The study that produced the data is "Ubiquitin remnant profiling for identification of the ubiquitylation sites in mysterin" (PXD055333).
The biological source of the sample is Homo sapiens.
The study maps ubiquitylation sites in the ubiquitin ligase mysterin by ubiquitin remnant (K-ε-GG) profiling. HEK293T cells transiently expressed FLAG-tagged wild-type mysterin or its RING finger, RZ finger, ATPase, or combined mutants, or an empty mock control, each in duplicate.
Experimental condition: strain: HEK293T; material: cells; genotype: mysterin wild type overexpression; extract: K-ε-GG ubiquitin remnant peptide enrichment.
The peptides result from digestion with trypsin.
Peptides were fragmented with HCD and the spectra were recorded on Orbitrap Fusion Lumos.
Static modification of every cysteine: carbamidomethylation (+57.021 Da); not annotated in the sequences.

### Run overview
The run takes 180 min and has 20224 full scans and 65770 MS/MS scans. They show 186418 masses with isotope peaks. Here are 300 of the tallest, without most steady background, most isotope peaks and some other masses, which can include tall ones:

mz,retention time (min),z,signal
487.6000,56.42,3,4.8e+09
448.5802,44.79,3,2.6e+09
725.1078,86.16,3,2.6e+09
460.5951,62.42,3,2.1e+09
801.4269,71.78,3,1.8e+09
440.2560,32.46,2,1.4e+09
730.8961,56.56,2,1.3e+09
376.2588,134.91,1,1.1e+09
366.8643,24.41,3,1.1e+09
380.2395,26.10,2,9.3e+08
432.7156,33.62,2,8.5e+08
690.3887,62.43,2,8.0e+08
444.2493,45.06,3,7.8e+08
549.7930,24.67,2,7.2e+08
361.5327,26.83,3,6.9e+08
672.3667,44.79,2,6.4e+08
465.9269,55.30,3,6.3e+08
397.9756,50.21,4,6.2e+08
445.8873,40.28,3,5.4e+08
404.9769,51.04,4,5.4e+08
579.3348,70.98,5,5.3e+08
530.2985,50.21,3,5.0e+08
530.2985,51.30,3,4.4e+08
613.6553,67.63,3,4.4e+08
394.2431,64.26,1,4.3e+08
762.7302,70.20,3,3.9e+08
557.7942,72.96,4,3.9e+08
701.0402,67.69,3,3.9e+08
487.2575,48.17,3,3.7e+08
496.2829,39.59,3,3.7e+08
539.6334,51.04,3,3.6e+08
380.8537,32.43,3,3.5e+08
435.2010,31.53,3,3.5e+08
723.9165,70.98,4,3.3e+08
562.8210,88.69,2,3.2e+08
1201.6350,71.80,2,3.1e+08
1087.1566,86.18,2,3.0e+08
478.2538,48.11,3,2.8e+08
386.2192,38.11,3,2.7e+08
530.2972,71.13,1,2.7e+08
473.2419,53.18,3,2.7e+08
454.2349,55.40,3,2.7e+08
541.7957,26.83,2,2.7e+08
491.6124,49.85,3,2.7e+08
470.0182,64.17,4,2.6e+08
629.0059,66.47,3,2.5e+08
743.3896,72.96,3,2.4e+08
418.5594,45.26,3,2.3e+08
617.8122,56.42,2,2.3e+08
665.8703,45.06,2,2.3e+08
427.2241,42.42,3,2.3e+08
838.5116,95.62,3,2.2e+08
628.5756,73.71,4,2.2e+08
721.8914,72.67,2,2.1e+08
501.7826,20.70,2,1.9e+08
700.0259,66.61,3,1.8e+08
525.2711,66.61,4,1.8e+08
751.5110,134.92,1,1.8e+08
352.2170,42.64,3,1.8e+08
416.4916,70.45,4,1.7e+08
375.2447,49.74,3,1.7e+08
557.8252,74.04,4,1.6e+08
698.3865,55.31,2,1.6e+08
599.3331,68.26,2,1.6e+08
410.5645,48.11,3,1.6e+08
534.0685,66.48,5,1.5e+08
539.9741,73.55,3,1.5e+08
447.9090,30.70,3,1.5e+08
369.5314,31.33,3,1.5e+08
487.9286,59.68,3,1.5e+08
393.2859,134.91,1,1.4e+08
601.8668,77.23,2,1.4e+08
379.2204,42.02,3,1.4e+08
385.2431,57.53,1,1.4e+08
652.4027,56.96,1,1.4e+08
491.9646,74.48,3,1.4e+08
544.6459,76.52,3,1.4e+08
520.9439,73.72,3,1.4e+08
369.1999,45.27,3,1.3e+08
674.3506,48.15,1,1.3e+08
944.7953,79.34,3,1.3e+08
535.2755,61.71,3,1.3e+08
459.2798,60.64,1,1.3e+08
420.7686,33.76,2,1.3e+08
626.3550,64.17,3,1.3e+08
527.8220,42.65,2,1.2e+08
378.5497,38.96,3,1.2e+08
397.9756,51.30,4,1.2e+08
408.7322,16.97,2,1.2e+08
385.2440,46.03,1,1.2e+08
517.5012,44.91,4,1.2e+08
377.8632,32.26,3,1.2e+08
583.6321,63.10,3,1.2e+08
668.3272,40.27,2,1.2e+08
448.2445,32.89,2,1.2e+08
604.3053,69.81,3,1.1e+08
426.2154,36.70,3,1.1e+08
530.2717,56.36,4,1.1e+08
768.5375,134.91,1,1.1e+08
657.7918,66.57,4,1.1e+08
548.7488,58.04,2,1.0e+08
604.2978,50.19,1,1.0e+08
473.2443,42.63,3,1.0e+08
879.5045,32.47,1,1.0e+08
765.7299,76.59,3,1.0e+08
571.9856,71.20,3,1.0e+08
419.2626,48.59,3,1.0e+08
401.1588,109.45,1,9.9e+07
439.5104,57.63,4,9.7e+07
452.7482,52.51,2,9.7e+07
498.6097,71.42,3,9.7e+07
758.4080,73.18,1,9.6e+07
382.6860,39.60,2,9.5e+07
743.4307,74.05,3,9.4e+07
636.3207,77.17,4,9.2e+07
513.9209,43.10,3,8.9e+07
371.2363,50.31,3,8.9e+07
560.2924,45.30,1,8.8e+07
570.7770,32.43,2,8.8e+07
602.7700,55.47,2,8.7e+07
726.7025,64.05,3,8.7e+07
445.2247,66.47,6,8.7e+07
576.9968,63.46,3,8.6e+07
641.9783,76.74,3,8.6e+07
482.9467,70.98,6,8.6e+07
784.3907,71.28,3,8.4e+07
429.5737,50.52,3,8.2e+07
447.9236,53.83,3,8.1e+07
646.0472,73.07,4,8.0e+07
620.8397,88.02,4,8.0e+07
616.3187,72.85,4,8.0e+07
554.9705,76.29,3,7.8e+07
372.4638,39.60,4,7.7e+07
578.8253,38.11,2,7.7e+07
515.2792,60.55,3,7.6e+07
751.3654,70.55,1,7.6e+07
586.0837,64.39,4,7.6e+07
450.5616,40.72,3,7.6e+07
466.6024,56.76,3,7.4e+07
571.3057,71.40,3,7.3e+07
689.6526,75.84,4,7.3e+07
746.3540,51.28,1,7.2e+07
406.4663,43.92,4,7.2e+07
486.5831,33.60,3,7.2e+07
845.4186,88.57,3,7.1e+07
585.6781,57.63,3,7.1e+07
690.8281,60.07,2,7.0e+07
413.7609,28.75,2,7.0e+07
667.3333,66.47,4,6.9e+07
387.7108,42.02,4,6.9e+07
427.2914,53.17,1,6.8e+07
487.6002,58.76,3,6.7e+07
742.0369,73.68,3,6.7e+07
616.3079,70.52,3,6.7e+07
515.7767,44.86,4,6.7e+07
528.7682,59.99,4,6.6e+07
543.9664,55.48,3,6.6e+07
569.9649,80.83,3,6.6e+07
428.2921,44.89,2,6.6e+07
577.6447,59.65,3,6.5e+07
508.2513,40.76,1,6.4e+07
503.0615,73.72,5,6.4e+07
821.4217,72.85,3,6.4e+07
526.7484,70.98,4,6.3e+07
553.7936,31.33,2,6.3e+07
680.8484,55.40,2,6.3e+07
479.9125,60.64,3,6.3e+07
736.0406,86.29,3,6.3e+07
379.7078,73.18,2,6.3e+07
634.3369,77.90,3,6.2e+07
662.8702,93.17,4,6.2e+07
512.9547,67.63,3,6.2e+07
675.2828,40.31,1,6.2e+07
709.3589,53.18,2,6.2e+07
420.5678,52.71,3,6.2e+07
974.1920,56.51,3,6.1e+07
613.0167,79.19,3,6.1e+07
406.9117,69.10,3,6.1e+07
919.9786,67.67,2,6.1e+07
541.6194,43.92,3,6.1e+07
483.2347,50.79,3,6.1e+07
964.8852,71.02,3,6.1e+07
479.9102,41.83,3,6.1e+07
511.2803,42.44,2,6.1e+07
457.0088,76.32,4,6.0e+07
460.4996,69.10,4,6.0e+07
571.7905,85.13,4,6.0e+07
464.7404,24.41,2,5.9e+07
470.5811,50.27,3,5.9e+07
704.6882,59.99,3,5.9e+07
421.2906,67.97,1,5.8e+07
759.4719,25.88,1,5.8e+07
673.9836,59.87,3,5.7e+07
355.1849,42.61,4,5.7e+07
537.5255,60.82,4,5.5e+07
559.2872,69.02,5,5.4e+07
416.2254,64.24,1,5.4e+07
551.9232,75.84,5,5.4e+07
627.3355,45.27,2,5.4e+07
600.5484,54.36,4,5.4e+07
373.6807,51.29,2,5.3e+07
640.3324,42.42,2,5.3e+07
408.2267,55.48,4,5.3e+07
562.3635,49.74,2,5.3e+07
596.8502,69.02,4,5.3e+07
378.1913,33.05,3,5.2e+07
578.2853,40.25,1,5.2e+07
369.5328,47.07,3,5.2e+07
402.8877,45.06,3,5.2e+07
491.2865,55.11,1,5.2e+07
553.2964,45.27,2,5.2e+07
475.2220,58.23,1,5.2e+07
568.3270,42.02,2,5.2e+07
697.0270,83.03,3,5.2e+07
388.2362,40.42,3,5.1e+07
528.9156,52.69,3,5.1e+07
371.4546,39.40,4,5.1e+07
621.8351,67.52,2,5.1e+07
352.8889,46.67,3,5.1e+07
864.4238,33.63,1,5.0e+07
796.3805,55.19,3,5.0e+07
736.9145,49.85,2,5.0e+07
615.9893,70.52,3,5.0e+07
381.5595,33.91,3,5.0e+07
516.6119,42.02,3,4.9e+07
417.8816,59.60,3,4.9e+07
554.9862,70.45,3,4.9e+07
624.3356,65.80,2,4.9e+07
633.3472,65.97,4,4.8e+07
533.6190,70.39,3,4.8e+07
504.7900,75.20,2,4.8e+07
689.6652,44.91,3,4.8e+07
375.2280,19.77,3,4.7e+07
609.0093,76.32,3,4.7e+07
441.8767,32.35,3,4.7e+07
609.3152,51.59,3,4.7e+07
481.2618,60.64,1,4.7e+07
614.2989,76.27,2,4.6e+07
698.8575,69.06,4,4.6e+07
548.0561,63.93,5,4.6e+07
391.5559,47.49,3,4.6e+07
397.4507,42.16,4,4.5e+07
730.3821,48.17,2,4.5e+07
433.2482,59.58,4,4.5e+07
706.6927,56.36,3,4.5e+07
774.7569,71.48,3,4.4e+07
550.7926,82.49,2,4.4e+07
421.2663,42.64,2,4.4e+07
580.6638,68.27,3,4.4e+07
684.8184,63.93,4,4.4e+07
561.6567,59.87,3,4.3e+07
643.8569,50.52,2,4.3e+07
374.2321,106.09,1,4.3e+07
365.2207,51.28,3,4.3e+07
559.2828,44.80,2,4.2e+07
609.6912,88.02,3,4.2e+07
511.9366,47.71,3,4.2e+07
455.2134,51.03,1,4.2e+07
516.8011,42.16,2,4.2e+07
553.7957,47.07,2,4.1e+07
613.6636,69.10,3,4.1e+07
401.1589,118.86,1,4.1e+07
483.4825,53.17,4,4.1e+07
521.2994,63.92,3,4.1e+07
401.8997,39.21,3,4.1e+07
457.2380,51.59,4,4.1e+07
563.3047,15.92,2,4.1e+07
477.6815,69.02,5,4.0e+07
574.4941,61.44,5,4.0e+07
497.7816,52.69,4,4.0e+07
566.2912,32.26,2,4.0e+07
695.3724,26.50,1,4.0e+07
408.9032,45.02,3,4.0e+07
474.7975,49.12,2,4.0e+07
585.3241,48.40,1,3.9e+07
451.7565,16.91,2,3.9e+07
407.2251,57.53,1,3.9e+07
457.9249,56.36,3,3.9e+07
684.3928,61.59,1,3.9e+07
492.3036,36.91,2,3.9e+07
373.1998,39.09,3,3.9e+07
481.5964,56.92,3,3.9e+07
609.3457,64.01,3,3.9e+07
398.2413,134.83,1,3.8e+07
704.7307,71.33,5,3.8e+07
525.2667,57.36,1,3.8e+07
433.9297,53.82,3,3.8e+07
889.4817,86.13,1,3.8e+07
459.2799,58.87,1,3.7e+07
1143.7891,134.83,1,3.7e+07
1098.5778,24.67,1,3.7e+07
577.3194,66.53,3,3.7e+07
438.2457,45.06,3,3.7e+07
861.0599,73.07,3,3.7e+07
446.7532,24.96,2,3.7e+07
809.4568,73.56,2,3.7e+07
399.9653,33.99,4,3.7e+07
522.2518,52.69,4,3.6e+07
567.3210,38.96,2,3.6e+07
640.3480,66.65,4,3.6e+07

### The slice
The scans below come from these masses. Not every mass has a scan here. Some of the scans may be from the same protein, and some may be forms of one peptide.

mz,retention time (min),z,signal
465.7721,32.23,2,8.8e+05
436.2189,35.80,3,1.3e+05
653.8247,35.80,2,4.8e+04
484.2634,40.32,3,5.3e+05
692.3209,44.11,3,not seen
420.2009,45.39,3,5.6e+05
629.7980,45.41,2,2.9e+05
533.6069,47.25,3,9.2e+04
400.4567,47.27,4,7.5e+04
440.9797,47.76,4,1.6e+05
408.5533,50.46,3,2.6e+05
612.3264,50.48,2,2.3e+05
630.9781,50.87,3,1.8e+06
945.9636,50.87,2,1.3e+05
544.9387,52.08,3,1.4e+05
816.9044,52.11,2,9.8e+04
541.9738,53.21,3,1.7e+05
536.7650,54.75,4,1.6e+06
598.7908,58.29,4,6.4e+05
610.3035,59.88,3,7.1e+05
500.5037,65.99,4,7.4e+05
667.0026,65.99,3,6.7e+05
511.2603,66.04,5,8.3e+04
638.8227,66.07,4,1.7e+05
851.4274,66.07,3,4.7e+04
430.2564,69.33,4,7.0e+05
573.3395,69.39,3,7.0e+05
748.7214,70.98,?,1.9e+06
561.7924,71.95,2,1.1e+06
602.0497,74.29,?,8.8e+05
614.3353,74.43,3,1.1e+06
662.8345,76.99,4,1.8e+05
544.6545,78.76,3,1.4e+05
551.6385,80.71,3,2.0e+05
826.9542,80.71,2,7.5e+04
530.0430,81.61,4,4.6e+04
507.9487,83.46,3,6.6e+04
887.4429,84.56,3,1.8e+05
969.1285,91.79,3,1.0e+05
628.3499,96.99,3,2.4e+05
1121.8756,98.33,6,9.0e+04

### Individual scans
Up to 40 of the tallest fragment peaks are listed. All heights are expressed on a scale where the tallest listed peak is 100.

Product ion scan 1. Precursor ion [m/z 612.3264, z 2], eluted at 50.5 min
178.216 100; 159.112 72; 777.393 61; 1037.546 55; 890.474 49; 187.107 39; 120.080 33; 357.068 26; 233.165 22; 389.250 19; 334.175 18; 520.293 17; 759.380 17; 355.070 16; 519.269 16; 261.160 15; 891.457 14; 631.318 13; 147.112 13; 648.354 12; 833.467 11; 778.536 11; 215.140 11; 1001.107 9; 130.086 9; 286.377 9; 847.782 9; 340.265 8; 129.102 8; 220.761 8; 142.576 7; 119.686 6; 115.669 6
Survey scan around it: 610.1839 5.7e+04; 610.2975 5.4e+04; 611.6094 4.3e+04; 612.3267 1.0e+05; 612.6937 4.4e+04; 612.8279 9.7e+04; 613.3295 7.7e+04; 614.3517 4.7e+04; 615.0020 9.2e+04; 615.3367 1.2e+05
Peptide: SVFLEQMK(+114.04)K 99%
Protein: eIF5-mimic protein 2 (BZW1, Q7L1Q6)
Peak annotations:
y1: 147.11
y2: 389.25
y3: 520.29
y4: 648.35
y5: 777.39
y6: 890.47
y7: 1037.55
y7^2: 519.27
b2: 187.11
b3: 334.18
y1-H2O: 129.10
y1-NH3: 130.09
y4-NH3: 631.32
y5-H2O: 759.38
a2: 159.11
int FL-CO: 233.17
int FL: 261.16
imm. F: 120.08

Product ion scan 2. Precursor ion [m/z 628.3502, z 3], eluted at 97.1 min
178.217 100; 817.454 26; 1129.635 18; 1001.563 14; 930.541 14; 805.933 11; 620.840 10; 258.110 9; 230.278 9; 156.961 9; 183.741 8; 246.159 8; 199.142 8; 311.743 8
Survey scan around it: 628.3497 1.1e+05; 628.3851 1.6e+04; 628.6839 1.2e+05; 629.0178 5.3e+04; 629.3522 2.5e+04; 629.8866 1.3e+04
Peptide: GVVQELQQAISK(+114.04)LEAR 90%
Protein: Elongation factor 1-delta (EEF1D, P29692)
Peak annotations:
y2: 246.16
y6: 817.45
y7: 930.54
y9: 1129.64
y10-NH3^2: 620.84
y13-NH3^2: 805.93
int QE: 258.11

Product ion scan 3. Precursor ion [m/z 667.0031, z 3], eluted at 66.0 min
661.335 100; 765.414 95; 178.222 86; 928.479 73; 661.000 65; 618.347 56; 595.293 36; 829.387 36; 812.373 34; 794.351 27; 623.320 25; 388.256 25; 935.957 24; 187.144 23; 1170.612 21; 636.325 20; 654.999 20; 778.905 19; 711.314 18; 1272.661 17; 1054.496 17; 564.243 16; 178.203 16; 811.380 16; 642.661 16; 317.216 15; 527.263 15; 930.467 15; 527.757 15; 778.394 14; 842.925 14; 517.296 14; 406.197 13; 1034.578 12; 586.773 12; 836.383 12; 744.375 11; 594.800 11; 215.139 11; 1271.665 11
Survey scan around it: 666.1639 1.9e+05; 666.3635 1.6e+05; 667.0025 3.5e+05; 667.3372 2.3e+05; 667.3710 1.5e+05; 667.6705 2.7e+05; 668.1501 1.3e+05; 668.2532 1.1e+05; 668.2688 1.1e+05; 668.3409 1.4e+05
Peptide: QSVEHFTK(+114.04)YFTEAGLK 99%
Protein: eIF5-mimic protein 2 (BZW1, Q7L1Q6)
Peak annotations:
y3: 317.22
y4: 388.26
y5: 517.30
y6: 618.35
y7: 765.41
y8: 928.48
y9: 1170.61
y10: 1271.67
y10^2: 636.33
y12^2: 778.39
y13^2: 842.93
y15^2: 935.96
b7: 829.39
b5-NH3: 564.24
b6-NH3: 711.31
b7-H2O: 811.38
b7-NH3: 812.37
b7-H2O^2: 406.20
b8-NH3: 1054.50
b8-H2O^2: 527.26
b8-NH3^2: 527.76
parent-H2O^3: 661.00
parent-NH3^3: 661.34
y10 13C: 1272.66

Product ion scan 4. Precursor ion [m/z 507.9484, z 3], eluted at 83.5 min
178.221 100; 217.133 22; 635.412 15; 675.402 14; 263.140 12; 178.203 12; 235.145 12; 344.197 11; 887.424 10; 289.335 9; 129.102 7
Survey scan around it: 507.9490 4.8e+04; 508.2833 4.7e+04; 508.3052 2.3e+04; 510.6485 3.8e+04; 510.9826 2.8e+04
Peptide: GDPFK(+114.04)DIILYVK 60%
Protein: eIF5-mimic protein 2 (BZW1, Q7L1Q6), if the peptide is right
Peak annotations:
y5: 635.41
y10^2: 675.40
b7: 887.42
y1-H2O: 129.10

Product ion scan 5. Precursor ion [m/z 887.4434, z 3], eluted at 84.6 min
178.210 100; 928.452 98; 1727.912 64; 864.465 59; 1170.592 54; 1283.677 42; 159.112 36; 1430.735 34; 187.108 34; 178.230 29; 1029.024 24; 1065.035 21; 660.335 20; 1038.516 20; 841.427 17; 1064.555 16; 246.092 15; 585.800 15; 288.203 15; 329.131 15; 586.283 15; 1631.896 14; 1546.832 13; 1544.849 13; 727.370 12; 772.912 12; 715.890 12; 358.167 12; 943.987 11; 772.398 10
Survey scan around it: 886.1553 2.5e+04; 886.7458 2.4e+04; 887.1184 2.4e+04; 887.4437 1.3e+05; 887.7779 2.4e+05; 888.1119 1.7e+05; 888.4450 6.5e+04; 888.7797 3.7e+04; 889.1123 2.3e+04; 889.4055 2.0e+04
Peptide: SVMNTAGNSAPSLFLK(+114.04)SNFEYLR 99%
Protein: CCR4-NOT transcription complex subunit 10 (CNOT10, Q9H9A5)
Peak annotations:
y2: 288.20
y5: 727.37
y6: 841.43
y7: 928.45
y8: 1170.59
y8^2: 585.80
y9: 1283.68
y10: 1430.74
y13: 1727.91
y13^2: 864.47
y17^2: 1029.02
y18^2: 1064.56
b2: 187.11
a2: 159.11
int MN: 246.09

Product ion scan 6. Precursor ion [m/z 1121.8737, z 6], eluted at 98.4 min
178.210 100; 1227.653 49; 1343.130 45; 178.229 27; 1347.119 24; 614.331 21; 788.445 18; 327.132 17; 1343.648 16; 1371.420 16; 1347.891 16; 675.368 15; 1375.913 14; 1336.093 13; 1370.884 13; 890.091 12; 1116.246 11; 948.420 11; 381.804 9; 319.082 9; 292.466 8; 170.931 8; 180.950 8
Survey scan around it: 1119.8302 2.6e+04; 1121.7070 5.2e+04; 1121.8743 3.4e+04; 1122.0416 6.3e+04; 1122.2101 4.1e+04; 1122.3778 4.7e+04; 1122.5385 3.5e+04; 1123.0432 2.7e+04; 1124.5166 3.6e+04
Peptide: none found

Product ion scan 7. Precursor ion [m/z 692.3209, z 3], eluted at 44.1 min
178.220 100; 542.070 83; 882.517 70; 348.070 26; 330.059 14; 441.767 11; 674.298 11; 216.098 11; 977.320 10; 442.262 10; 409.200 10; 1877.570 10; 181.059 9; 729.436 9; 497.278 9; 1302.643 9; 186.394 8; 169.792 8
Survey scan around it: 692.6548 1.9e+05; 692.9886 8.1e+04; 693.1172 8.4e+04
Peptide: SQSGEDESMNQPGPIK(+114.04)TR 60%
Protein: Peroxisomal ATPase PEX1 (PEX1, O43933), if the peptide is right
Peak annotations:
y7: 882.52
y7^2: 441.77
b2: 216.10
y8-NH3^2: 497.28

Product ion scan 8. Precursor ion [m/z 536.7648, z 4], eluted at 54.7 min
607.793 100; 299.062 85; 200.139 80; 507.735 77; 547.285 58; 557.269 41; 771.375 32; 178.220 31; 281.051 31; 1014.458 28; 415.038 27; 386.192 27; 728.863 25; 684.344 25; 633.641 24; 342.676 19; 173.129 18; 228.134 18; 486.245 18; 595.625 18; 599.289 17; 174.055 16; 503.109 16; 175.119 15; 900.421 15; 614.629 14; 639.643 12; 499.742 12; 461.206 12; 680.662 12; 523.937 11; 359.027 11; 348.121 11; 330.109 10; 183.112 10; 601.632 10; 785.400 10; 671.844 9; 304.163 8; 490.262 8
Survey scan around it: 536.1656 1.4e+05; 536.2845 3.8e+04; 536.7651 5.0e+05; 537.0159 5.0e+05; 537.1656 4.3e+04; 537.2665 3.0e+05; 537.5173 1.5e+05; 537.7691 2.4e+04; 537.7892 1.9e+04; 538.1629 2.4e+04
Peptide: no peptide assigned

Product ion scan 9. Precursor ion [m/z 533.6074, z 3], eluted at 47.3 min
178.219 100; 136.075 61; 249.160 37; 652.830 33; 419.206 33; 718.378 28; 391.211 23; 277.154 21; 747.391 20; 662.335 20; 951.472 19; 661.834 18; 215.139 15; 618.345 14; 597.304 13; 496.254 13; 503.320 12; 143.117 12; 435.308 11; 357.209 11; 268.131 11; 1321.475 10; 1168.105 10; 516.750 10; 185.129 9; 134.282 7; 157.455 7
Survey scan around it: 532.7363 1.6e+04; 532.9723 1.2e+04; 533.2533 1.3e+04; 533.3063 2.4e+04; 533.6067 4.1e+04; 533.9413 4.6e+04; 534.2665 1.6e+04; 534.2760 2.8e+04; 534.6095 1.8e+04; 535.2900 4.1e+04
Peptide: YLEK(+114.04)GFEDEVKK 99%
Protein: eIF5-mimic protein 2 (BZW1, Q7L1Q6)
Peak annotations:
y4: 503.32
y5: 618.35
y6: 747.39
y8: 951.47
y9^2: 597.30
y10^2: 661.83
y11^2: 718.38
b2: 277.15
y10-H2O^2: 652.83
a2: 249.16
imm. Y: 136.08
y10^2 13C: 662.34

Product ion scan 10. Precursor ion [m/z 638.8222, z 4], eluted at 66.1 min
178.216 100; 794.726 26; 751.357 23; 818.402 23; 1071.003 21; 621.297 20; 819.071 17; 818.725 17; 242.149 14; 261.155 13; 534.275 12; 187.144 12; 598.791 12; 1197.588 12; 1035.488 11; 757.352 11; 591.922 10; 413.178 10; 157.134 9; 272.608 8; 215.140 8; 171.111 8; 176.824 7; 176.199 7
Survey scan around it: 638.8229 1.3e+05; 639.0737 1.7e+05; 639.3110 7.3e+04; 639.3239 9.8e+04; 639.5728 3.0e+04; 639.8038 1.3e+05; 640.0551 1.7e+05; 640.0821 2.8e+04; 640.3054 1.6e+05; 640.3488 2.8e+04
Peptide: VALQAEK(+114.04)LDHHPEWFNVYNK 85%
Protein: Pterin-4-alpha-carbinolamine dehydratase (PCBD1, P61457)
Peak annotations:
y2: 261.16
y9^2: 598.79
y15^2: 1035.49
y16^2: 1071.00
y18^3: 794.73
y19^3: 818.40
b2: 171.11
int PEW: 413.18

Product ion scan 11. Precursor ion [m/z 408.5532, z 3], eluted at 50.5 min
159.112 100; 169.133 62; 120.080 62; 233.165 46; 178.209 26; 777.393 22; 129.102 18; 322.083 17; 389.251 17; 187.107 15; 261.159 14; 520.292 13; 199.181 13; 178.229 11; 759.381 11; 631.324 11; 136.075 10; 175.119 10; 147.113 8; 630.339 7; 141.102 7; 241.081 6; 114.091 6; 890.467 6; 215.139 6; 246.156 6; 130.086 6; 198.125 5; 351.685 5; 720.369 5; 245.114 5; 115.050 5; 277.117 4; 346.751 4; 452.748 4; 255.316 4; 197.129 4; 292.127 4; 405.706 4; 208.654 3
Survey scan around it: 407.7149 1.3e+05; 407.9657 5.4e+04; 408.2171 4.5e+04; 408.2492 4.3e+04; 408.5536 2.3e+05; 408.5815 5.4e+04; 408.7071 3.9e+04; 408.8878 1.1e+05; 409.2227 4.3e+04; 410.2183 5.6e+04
Same neutral mass as scan 1, at another charge and at about the same time. Recurring here: that scan's b2, y1, y2, y3, y5 and y6.
Peptide: SVFLEQMK(+114.04)K 99%
Protein: eIF5-mimic protein 2 (BZW1, Q7L1Q6)
Peak annotations:
y1: 147.11
y2: 389.25
y3: 520.29
y5: 777.39
y6: 890.47
b2: 187.11
y1-H2O: 129.10
y1-NH3: 130.09
y4-H2O: 630.34
y4-NH3: 631.32
y5-H2O: 759.38
a2: 159.11
int FL-CO: 233.17
int FL: 261.16
imm. F: 120.08

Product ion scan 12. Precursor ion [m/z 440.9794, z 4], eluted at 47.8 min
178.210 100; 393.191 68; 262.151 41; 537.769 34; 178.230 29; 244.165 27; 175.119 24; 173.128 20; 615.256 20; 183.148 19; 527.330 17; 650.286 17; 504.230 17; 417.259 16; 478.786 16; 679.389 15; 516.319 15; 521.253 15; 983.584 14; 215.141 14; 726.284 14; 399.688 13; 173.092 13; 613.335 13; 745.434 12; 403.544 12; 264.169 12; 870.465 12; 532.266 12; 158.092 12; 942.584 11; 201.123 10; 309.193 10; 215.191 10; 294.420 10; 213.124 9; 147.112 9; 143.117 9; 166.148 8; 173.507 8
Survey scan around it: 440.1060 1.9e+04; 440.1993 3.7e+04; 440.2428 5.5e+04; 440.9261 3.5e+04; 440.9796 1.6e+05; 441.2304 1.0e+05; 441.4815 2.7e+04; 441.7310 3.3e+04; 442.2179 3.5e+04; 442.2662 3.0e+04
Peptide: K(+114.04)ELQKELQEQMSR 55%; KELQK(+114.04)ELQEQMSR 45%
Localization is not certain.
Protein: eIF5-mimic protein 2 (BZW1, Q7L1Q6)
Peak annotations (top candidate):
y1: 175.12
y2: 262.15
y3: 393.19
y4: 521.25
y5: 650.29
b4: 613.34
b6: 870.47
y1-NH3: 158.09
y4-NH3: 504.23

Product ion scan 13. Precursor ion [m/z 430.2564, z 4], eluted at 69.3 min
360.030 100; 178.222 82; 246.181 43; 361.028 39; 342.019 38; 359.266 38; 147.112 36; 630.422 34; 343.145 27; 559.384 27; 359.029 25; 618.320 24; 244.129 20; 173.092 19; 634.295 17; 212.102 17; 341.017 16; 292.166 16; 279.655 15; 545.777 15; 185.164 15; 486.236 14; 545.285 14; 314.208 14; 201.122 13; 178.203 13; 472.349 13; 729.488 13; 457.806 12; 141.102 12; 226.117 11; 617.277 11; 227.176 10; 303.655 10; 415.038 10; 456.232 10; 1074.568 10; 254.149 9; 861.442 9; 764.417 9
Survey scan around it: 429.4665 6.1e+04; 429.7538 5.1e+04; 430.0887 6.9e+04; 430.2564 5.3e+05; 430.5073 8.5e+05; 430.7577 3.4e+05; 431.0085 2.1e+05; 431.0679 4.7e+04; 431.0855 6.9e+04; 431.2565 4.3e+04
Peptide: YKPNMIK(+114.04)VASLLVK 65%; QYNPKMVKVASLLVK 30%
Different peptides fit this precursor.
Protein: Phosphoribosyltransferase domain-containing protein 1 (PRTFDC1, Q9NRG1), if the peptide is right
Peak annotations (top candidate):
y1: 147.11
y2: 246.18
y3: 359.27
y4: 472.35
y5: 559.38
y6: 630.42
y7: 729.49
b2: 292.17
b5: 634.30
b4-NH3: 486.24
b5-NH3: 617.28
int SLL: 314.21
int PNM: 343.15

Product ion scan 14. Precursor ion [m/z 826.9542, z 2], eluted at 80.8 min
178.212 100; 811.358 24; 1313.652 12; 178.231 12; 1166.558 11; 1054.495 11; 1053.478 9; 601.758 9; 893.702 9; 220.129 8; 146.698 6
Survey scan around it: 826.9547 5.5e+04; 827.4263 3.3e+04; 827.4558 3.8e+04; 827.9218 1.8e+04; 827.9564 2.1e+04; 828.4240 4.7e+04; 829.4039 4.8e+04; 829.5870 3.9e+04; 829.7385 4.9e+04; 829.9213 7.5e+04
Peptide: LLLFLK(+114.04)GFSESER 90%
Protein: eIF5-mimic protein 2 (BZW1, Q7L1Q6)
Peak annotations:
y7: 811.36
y8: 1053.48
y9: 1166.56
y10: 1313.65

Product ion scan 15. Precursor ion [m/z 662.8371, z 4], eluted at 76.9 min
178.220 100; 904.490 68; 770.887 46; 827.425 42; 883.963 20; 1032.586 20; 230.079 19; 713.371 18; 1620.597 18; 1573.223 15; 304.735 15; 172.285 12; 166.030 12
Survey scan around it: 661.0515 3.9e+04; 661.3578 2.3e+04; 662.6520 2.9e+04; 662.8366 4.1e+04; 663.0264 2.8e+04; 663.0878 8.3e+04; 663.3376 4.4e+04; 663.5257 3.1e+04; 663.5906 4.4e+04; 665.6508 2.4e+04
Peptide: YM(+15.99)ETVK(+114.04)LLDYTEKPLYENLR 90%
Protein: Serine/threonine-protein kinase VRK1 (VRK1, Q99986)
Peak annotations:
y7: 904.49
y8: 1032.59
y11^2: 713.37
y12^2: 770.89
y13^2: 827.43
y14^2: 883.96

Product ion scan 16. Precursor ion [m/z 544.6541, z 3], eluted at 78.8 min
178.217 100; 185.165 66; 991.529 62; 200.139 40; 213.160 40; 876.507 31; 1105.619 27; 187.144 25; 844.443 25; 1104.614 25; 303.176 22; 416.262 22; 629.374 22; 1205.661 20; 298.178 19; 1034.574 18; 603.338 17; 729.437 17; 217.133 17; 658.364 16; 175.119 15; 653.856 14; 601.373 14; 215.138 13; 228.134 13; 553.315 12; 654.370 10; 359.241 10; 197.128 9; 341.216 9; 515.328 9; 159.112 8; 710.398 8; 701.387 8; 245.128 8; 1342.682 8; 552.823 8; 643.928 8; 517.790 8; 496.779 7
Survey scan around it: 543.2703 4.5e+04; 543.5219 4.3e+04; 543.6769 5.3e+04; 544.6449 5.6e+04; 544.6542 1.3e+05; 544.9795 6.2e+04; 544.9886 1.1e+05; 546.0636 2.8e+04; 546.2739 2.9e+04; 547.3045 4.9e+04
Peptide: LVLTTLDFQK(+114.04)ALR 99%
Protein: Peroxisomal ATPase PEX1 (PEX1, O43933)
Peak annotations:
y1: 175.12
y3: 359.24
y4: 601.37
y5: 729.44
y6: 876.51
y7: 991.53
y8: 1104.61
y9: 1205.66
y9^2: 603.34
y10^2: 653.86
y11^2: 710.40
b2: 213.16
y11-H2O^2: 701.39
a2: 185.17
int LT-CO: 187.14
int LT-H2O: 197.13
int LT: 215.14
y8 13C: 1105.62

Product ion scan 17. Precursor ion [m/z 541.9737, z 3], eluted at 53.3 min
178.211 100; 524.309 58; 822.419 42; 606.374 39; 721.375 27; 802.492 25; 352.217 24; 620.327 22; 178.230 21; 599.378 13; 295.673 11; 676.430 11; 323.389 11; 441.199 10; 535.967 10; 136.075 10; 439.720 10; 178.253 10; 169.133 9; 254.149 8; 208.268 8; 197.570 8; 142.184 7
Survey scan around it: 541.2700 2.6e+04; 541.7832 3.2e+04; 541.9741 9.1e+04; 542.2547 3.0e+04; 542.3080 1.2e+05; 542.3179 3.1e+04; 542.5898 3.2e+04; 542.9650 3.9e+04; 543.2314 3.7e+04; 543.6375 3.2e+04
Peptide: K(+114.04)HLLPVTTADLSSK 90%
Protein: Solute carrier family 35 member E1 (SLC35E1, Q96K37)
Peak annotations:
y6: 620.33
y7: 721.38
y8: 822.42
b4: 606.37
b5^2: 352.22
b6: 802.49
parent-H2O^3: 535.97

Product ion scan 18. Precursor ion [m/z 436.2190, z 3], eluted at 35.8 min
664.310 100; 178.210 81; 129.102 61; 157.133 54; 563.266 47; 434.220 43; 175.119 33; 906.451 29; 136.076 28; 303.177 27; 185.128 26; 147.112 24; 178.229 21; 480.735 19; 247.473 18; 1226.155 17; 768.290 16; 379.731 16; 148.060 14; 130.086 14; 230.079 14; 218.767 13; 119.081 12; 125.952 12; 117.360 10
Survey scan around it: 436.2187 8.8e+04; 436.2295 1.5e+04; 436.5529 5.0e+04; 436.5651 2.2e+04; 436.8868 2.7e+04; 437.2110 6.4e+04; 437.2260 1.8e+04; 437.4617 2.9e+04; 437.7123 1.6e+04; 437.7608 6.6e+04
Peptide: LASEK(+114.04)TEMQR 99%
Protein: Transducin-like enhancer protein 1 (TLE1, Q04724) (or a close relative)
Peak annotations:
y1: 175.12
y2: 303.18
y3: 434.22
y4: 563.27
y5: 664.31
y6: 906.45
b2: 185.13
a2: 157.13

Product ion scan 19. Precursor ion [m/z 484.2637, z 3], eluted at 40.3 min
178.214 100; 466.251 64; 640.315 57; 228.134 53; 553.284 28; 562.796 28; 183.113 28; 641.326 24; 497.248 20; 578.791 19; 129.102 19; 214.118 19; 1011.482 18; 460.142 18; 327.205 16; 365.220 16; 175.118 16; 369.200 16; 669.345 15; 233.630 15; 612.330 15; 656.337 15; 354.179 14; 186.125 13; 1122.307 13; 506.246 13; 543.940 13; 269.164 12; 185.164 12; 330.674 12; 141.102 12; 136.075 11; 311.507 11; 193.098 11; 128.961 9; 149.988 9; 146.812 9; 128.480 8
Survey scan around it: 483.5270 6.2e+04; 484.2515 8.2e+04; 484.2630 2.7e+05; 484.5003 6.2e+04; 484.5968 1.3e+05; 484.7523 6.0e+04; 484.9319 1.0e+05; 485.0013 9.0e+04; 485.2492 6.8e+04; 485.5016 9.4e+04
Peptide: LNVLEK(+114.04)SSPGHR 99%
Protein: Elongation factor 1-delta (EEF1D, P29692)
Peak annotations:
y1: 175.12
y3: 369.20
y4: 466.25
y4^2: 233.63
y5: 553.28
y6: 640.32
y8: 1011.48
y8^2: 506.25
y9^2: 562.80
y10^2: 612.33
y11^2: 669.35
b2: 228.13
b3: 327.21
y8-H2O^2: 497.25
int NV-CO: 186.13
int NV: 214.12

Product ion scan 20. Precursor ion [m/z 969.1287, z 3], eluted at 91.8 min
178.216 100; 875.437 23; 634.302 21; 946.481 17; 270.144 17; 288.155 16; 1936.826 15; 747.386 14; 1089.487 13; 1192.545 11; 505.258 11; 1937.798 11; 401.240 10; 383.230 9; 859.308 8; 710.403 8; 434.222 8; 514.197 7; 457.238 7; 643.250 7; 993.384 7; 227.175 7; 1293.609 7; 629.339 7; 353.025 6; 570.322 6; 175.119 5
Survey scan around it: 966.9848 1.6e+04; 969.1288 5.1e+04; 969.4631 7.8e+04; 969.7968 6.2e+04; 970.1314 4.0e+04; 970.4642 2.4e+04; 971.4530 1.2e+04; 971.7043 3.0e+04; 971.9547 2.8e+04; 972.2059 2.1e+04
Peptide: SSILLDVK(+114.04)PWDDETDMAQLEACVR 99%
Protein: Elongation factor 1-delta (EEF1D, P29692)
Peak annotations:
y1: 175.12
y3: 434.22
y4: 505.26
y5: 634.30
y6: 747.39
y7: 875.44
y8: 946.48
y10: 1192.55
y11: 1293.61
y17^2: 1089.49
b3: 288.16
b4: 401.24
b3-H2O: 270.14
b4-H2O: 383.23
b7-H2O: 710.40
int IL: 227.18
int PWDD: 514.20
int LDVK(+114.04): 570.32

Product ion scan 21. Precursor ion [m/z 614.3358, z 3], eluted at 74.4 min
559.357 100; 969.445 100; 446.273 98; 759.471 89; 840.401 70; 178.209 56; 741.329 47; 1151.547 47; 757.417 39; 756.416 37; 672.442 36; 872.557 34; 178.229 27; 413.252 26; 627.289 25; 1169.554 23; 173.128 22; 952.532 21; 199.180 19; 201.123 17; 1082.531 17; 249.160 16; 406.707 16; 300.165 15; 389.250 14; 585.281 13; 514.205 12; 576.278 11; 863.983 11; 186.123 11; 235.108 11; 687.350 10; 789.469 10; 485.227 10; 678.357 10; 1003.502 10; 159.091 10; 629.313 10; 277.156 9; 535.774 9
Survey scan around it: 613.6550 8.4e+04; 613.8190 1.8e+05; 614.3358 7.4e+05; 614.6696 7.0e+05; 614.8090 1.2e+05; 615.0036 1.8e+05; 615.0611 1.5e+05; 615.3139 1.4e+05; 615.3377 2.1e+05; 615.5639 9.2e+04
Peptide: DFNHINVELSLLGK(+114.04)K 60%; DFNHINVELSLLGKK(+114.04) 35%
Localization is not certain.
Protein: Large ribosomal subunit protein uL6 (RPL9, P32969)
Peak annotations (top candidate):
y2: 389.25
y3: 446.27
y4: 559.36
y5: 672.44
y6: 759.47
y7: 872.56
b4: 514.21
b5: 627.29
b6: 741.33
b7: 840.40
b8: 969.45
b8^2: 485.23
b9: 1082.53
b10: 1169.55
b10^2: 585.28
b10-H2O: 1151.55
b10-H2O^2: 576.28
a2: 235.11
int LS-CO: 173.13
int LS: 201.12
int GK(+114.04): 300.17
int LGK(+114.04): 413.25

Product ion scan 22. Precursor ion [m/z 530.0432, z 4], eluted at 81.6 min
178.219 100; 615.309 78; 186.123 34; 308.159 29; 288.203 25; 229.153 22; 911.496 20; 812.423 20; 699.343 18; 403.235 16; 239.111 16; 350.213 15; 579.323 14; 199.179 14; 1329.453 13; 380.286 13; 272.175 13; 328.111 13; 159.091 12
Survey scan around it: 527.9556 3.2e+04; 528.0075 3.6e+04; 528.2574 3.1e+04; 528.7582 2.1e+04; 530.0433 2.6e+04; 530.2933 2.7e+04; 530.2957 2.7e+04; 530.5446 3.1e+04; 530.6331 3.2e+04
Peptide: NVEVLHLGK(+114.04)VWIPDDLR 60%
Protein: Peroxisomal ATPase PEX1 (PEX1, O43933), if the peptide is right
Peak annotations:
y2: 288.20
y3: 403.24
y5: 615.31
y5^2: 308.16
a2: 186.12
imm. W: 159.09

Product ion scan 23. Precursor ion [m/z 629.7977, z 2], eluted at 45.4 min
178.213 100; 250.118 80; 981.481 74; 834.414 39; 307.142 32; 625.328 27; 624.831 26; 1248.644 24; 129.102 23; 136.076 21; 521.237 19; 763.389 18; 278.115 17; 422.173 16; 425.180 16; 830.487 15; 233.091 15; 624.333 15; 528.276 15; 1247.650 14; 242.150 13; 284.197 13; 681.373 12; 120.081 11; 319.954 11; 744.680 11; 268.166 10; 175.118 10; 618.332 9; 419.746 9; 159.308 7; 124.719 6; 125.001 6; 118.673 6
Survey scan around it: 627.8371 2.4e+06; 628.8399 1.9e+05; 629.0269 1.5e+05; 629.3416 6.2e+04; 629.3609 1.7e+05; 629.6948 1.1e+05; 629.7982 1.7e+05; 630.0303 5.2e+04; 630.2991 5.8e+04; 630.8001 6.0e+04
Peptide: NYFAK(+114.04)VDCK 99%
Protein: Anaphase-promoting complex subunit 5 (ANAPC5, Q9UJX4)
Peak annotations:
y2: 307.14
y3: 422.17
y4: 521.24
y5: 763.39
y6: 834.41
y7: 981.48
b2: 278.12
b3: 425.18
y1-H2O: 129.10
a2: 250.12
int AK(+114.04)VD: 528.28
imm. F: 120.08
imm. Y: 136.08

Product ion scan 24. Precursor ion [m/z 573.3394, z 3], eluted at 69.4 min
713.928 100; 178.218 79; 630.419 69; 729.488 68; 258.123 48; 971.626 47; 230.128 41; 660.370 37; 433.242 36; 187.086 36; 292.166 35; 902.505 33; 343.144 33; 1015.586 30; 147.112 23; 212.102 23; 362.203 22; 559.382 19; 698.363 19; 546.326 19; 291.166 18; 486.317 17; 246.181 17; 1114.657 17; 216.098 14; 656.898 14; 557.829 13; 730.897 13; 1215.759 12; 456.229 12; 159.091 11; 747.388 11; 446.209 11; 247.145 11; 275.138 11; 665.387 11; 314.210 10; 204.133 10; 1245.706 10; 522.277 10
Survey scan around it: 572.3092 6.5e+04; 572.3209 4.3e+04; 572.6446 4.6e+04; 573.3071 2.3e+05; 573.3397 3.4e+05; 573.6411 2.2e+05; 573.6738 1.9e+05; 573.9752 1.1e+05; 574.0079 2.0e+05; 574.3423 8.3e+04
Peptide: YKPNMIK(+114.04)VASLLVK 99%
Protein: Phosphoribosyltransferase domain-containing protein 1 (PRTFDC1, Q9NRG1)
Peak annotations:
y1: 147.11
y2: 246.18
y5: 559.38
y6: 630.42
y7: 729.49
y8: 971.63
y8^2: 486.32
y10: 1215.76
y12^2: 713.93
b2: 292.17
b6: 747.39
b2-NH3: 275.14
int PN: 212.10
int SLL: 314.21
int PNM: 343.14
int PNMI: 456.23
int PNMIK(+114.04): 698.36

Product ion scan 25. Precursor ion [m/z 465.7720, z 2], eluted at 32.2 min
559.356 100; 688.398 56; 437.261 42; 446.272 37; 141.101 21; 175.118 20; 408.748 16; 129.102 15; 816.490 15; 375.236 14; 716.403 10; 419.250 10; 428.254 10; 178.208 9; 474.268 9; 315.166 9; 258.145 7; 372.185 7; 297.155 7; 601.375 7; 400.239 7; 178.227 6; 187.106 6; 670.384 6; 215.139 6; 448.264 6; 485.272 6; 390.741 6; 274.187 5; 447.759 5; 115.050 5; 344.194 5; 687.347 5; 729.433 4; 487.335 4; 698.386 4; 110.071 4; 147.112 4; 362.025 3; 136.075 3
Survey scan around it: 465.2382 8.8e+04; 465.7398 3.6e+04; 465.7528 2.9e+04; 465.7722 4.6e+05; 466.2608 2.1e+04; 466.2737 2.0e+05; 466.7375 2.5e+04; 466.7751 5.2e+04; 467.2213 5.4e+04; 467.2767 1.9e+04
Peptide: K(+114.04)ELATVR 99%
Protein: Large ribosomal subunit protein uL6 (RPL9, P32969)
Peak annotations:
y1: 175.12
y2: 274.19
y3: 375.24
y4: 446.27
y5: 559.36
y6: 688.40
b2: 372.19
b3: 485.27
y6-H2O: 670.38
a2: 344.19

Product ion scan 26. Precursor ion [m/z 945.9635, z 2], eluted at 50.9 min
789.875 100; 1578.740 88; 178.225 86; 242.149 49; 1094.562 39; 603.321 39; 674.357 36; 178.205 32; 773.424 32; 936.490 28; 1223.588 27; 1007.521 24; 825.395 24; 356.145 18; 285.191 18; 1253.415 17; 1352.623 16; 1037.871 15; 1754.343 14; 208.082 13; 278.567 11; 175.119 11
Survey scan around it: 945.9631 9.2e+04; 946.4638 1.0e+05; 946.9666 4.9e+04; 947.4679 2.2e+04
Peptide: LGAAPEEESAYVAGEK(+114.04)R 99%
Protein: NSFL1 cofactor p47 (NSFL1C, Q9UNZ2)
Peak annotations:
y1: 175.12
y4: 603.32
y5: 674.36
y6: 773.42
y7: 936.49
y8: 1007.52
y9: 1094.56
y10: 1223.59
y11: 1352.62
y13: 1578.74
y13^2: 789.88
y14^2: 825.40
b3: 242.15
int PEE: 356.15

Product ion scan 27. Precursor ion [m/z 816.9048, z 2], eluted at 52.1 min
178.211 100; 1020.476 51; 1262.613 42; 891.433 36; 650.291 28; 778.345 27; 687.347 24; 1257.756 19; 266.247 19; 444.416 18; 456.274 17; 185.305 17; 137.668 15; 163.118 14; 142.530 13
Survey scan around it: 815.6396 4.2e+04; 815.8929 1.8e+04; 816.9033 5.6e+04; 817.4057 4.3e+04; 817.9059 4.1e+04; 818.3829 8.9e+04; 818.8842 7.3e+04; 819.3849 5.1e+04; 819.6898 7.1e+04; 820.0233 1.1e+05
Peptide: ELQK(+114.04)ELQEQMSR 90%
Protein: eIF5-mimic protein 2 (BZW1, Q7L1Q6)
Peak annotations:
y5: 650.29
y6: 778.35
y7: 891.43
y8: 1020.48
y9: 1262.61

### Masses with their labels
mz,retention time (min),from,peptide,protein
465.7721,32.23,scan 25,K(+114.04)ELATVR,RPL9
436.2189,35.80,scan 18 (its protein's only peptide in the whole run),LASEK(+114.04)TEMQR,TLE1 (or a close relative) (rests on one peptide)
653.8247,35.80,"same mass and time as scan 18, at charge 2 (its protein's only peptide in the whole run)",LASEK(+114.04)TEMQR,TLE1 (or a close relative) (rests on one peptide)
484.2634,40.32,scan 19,LNVLEK(+114.04)SSPGHR,EEF1D
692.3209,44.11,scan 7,SQSGEDESMNQPGPIK(+114.04)TR (uncertain),"PEX1, if the peptide is right"
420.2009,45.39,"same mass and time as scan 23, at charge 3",NYFAK(+114.04)VDCK,ANAPC5
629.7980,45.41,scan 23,NYFAK(+114.04)VDCK,ANAPC5
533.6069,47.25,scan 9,YLEK(+114.04)GFEDEVKK,BZW1
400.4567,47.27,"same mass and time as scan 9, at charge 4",YLEK(+114.04)GFEDEVKK,BZW1
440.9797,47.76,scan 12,K(+114.04)ELQKELQEQMSR (site uncertain),BZW1
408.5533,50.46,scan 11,SVFLEQMK(+114.04)K,BZW1
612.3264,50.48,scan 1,SVFLEQMK(+114.04)K,BZW1
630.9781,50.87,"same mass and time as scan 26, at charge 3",LGAAPEEESAYVAGEK(+114.04)R,NSFL1C
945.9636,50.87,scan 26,LGAAPEEESAYVAGEK(+114.04)R,NSFL1C
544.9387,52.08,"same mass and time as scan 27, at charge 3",ELQK(+114.04)ELQEQMSR,BZW1
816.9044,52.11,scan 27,ELQK(+114.04)ELQEQMSR,BZW1
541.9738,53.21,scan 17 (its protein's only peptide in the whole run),K(+114.04)HLLPVTTADLSSK,SLC35E1 (rests on one peptide)
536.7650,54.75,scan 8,not assigned,-
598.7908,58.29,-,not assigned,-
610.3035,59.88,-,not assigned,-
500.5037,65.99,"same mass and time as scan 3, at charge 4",QSVEHFTK(+114.04)YFTEAGLK,BZW1
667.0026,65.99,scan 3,QSVEHFTK(+114.04)YFTEAGLK,BZW1
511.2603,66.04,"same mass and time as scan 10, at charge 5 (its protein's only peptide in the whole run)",VALQAEK(+114.04)LDHHPEWFNVYNK,PCBD1 (rests on one peptide)
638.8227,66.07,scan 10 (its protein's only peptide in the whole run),VALQAEK(+114.04)LDHHPEWFNVYNK,PCBD1 (rests on one peptide)
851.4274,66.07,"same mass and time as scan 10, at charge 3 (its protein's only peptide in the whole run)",VALQAEK(+114.04)LDHHPEWFNVYNK,PCBD1 (rests on one peptide)
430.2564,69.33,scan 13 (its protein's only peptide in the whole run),YKPNMIK(+114.04)VASLLVK (uncertain),"PRTFDC1, if the peptide is right (rests on one peptide)"
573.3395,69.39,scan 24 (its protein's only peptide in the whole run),YKPNMIK(+114.04)VASLLVK,PRTFDC1 (rests on one peptide)
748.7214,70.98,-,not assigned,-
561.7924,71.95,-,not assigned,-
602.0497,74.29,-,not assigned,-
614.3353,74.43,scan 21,DFNHINVELSLLGK(+114.04)K (site uncertain),RPL9
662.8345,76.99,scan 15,YM(+15.99)ETVK(+114.04)LLDYTEKPLYENLR,VRK1
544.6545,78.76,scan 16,LVLTTLDFQK(+114.04)ALR,PEX1
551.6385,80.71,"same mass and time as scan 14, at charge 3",LLLFLK(+114.04)GFSESER,BZW1
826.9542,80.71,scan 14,LLLFLK(+114.04)GFSESER,BZW1
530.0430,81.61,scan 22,NVEVLHLGK(+114.04)VWIPDDLR (uncertain),"PEX1, if the peptide is right"
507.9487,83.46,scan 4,GDPFK(+114.04)DIILYVK (uncertain),"BZW1, if the peptide is right"
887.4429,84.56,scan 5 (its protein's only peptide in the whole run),SVMNTAGNSAPSLFLK(+114.04)SNFEYLR,CNOT10 (rests on one peptide)
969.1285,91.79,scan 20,SSILLDVK(+114.04)PWDDETDMAQLEACVR,EEF1D
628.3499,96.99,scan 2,GVVQELQQAISK(+114.04)LEAR,EEF1D
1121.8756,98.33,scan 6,not assigned,-

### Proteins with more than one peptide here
- Scans 1, 3, 9, 11, 12, 14 and 27: 6 peptides of eIF5-mimic protein 2 (BZW1, Q7L1Q6). These scans cover residues 123-147, 224-239, 255-267 and 391-399 of its 419 residues. Scan 4 may belong here too.
- Scans 2, 19 and 20: 3 peptides of Elongation factor 1-delta (EEF1D, P29692). These scans cover residues 96-123 and 196-219 of its 281 residues.
- Scans 21 and 25: 2 peptides of Large ribosomal subunit protein uL6 (RPL9, P32969). These scans cover residues 37-51 and 65-71 of its 192 residues.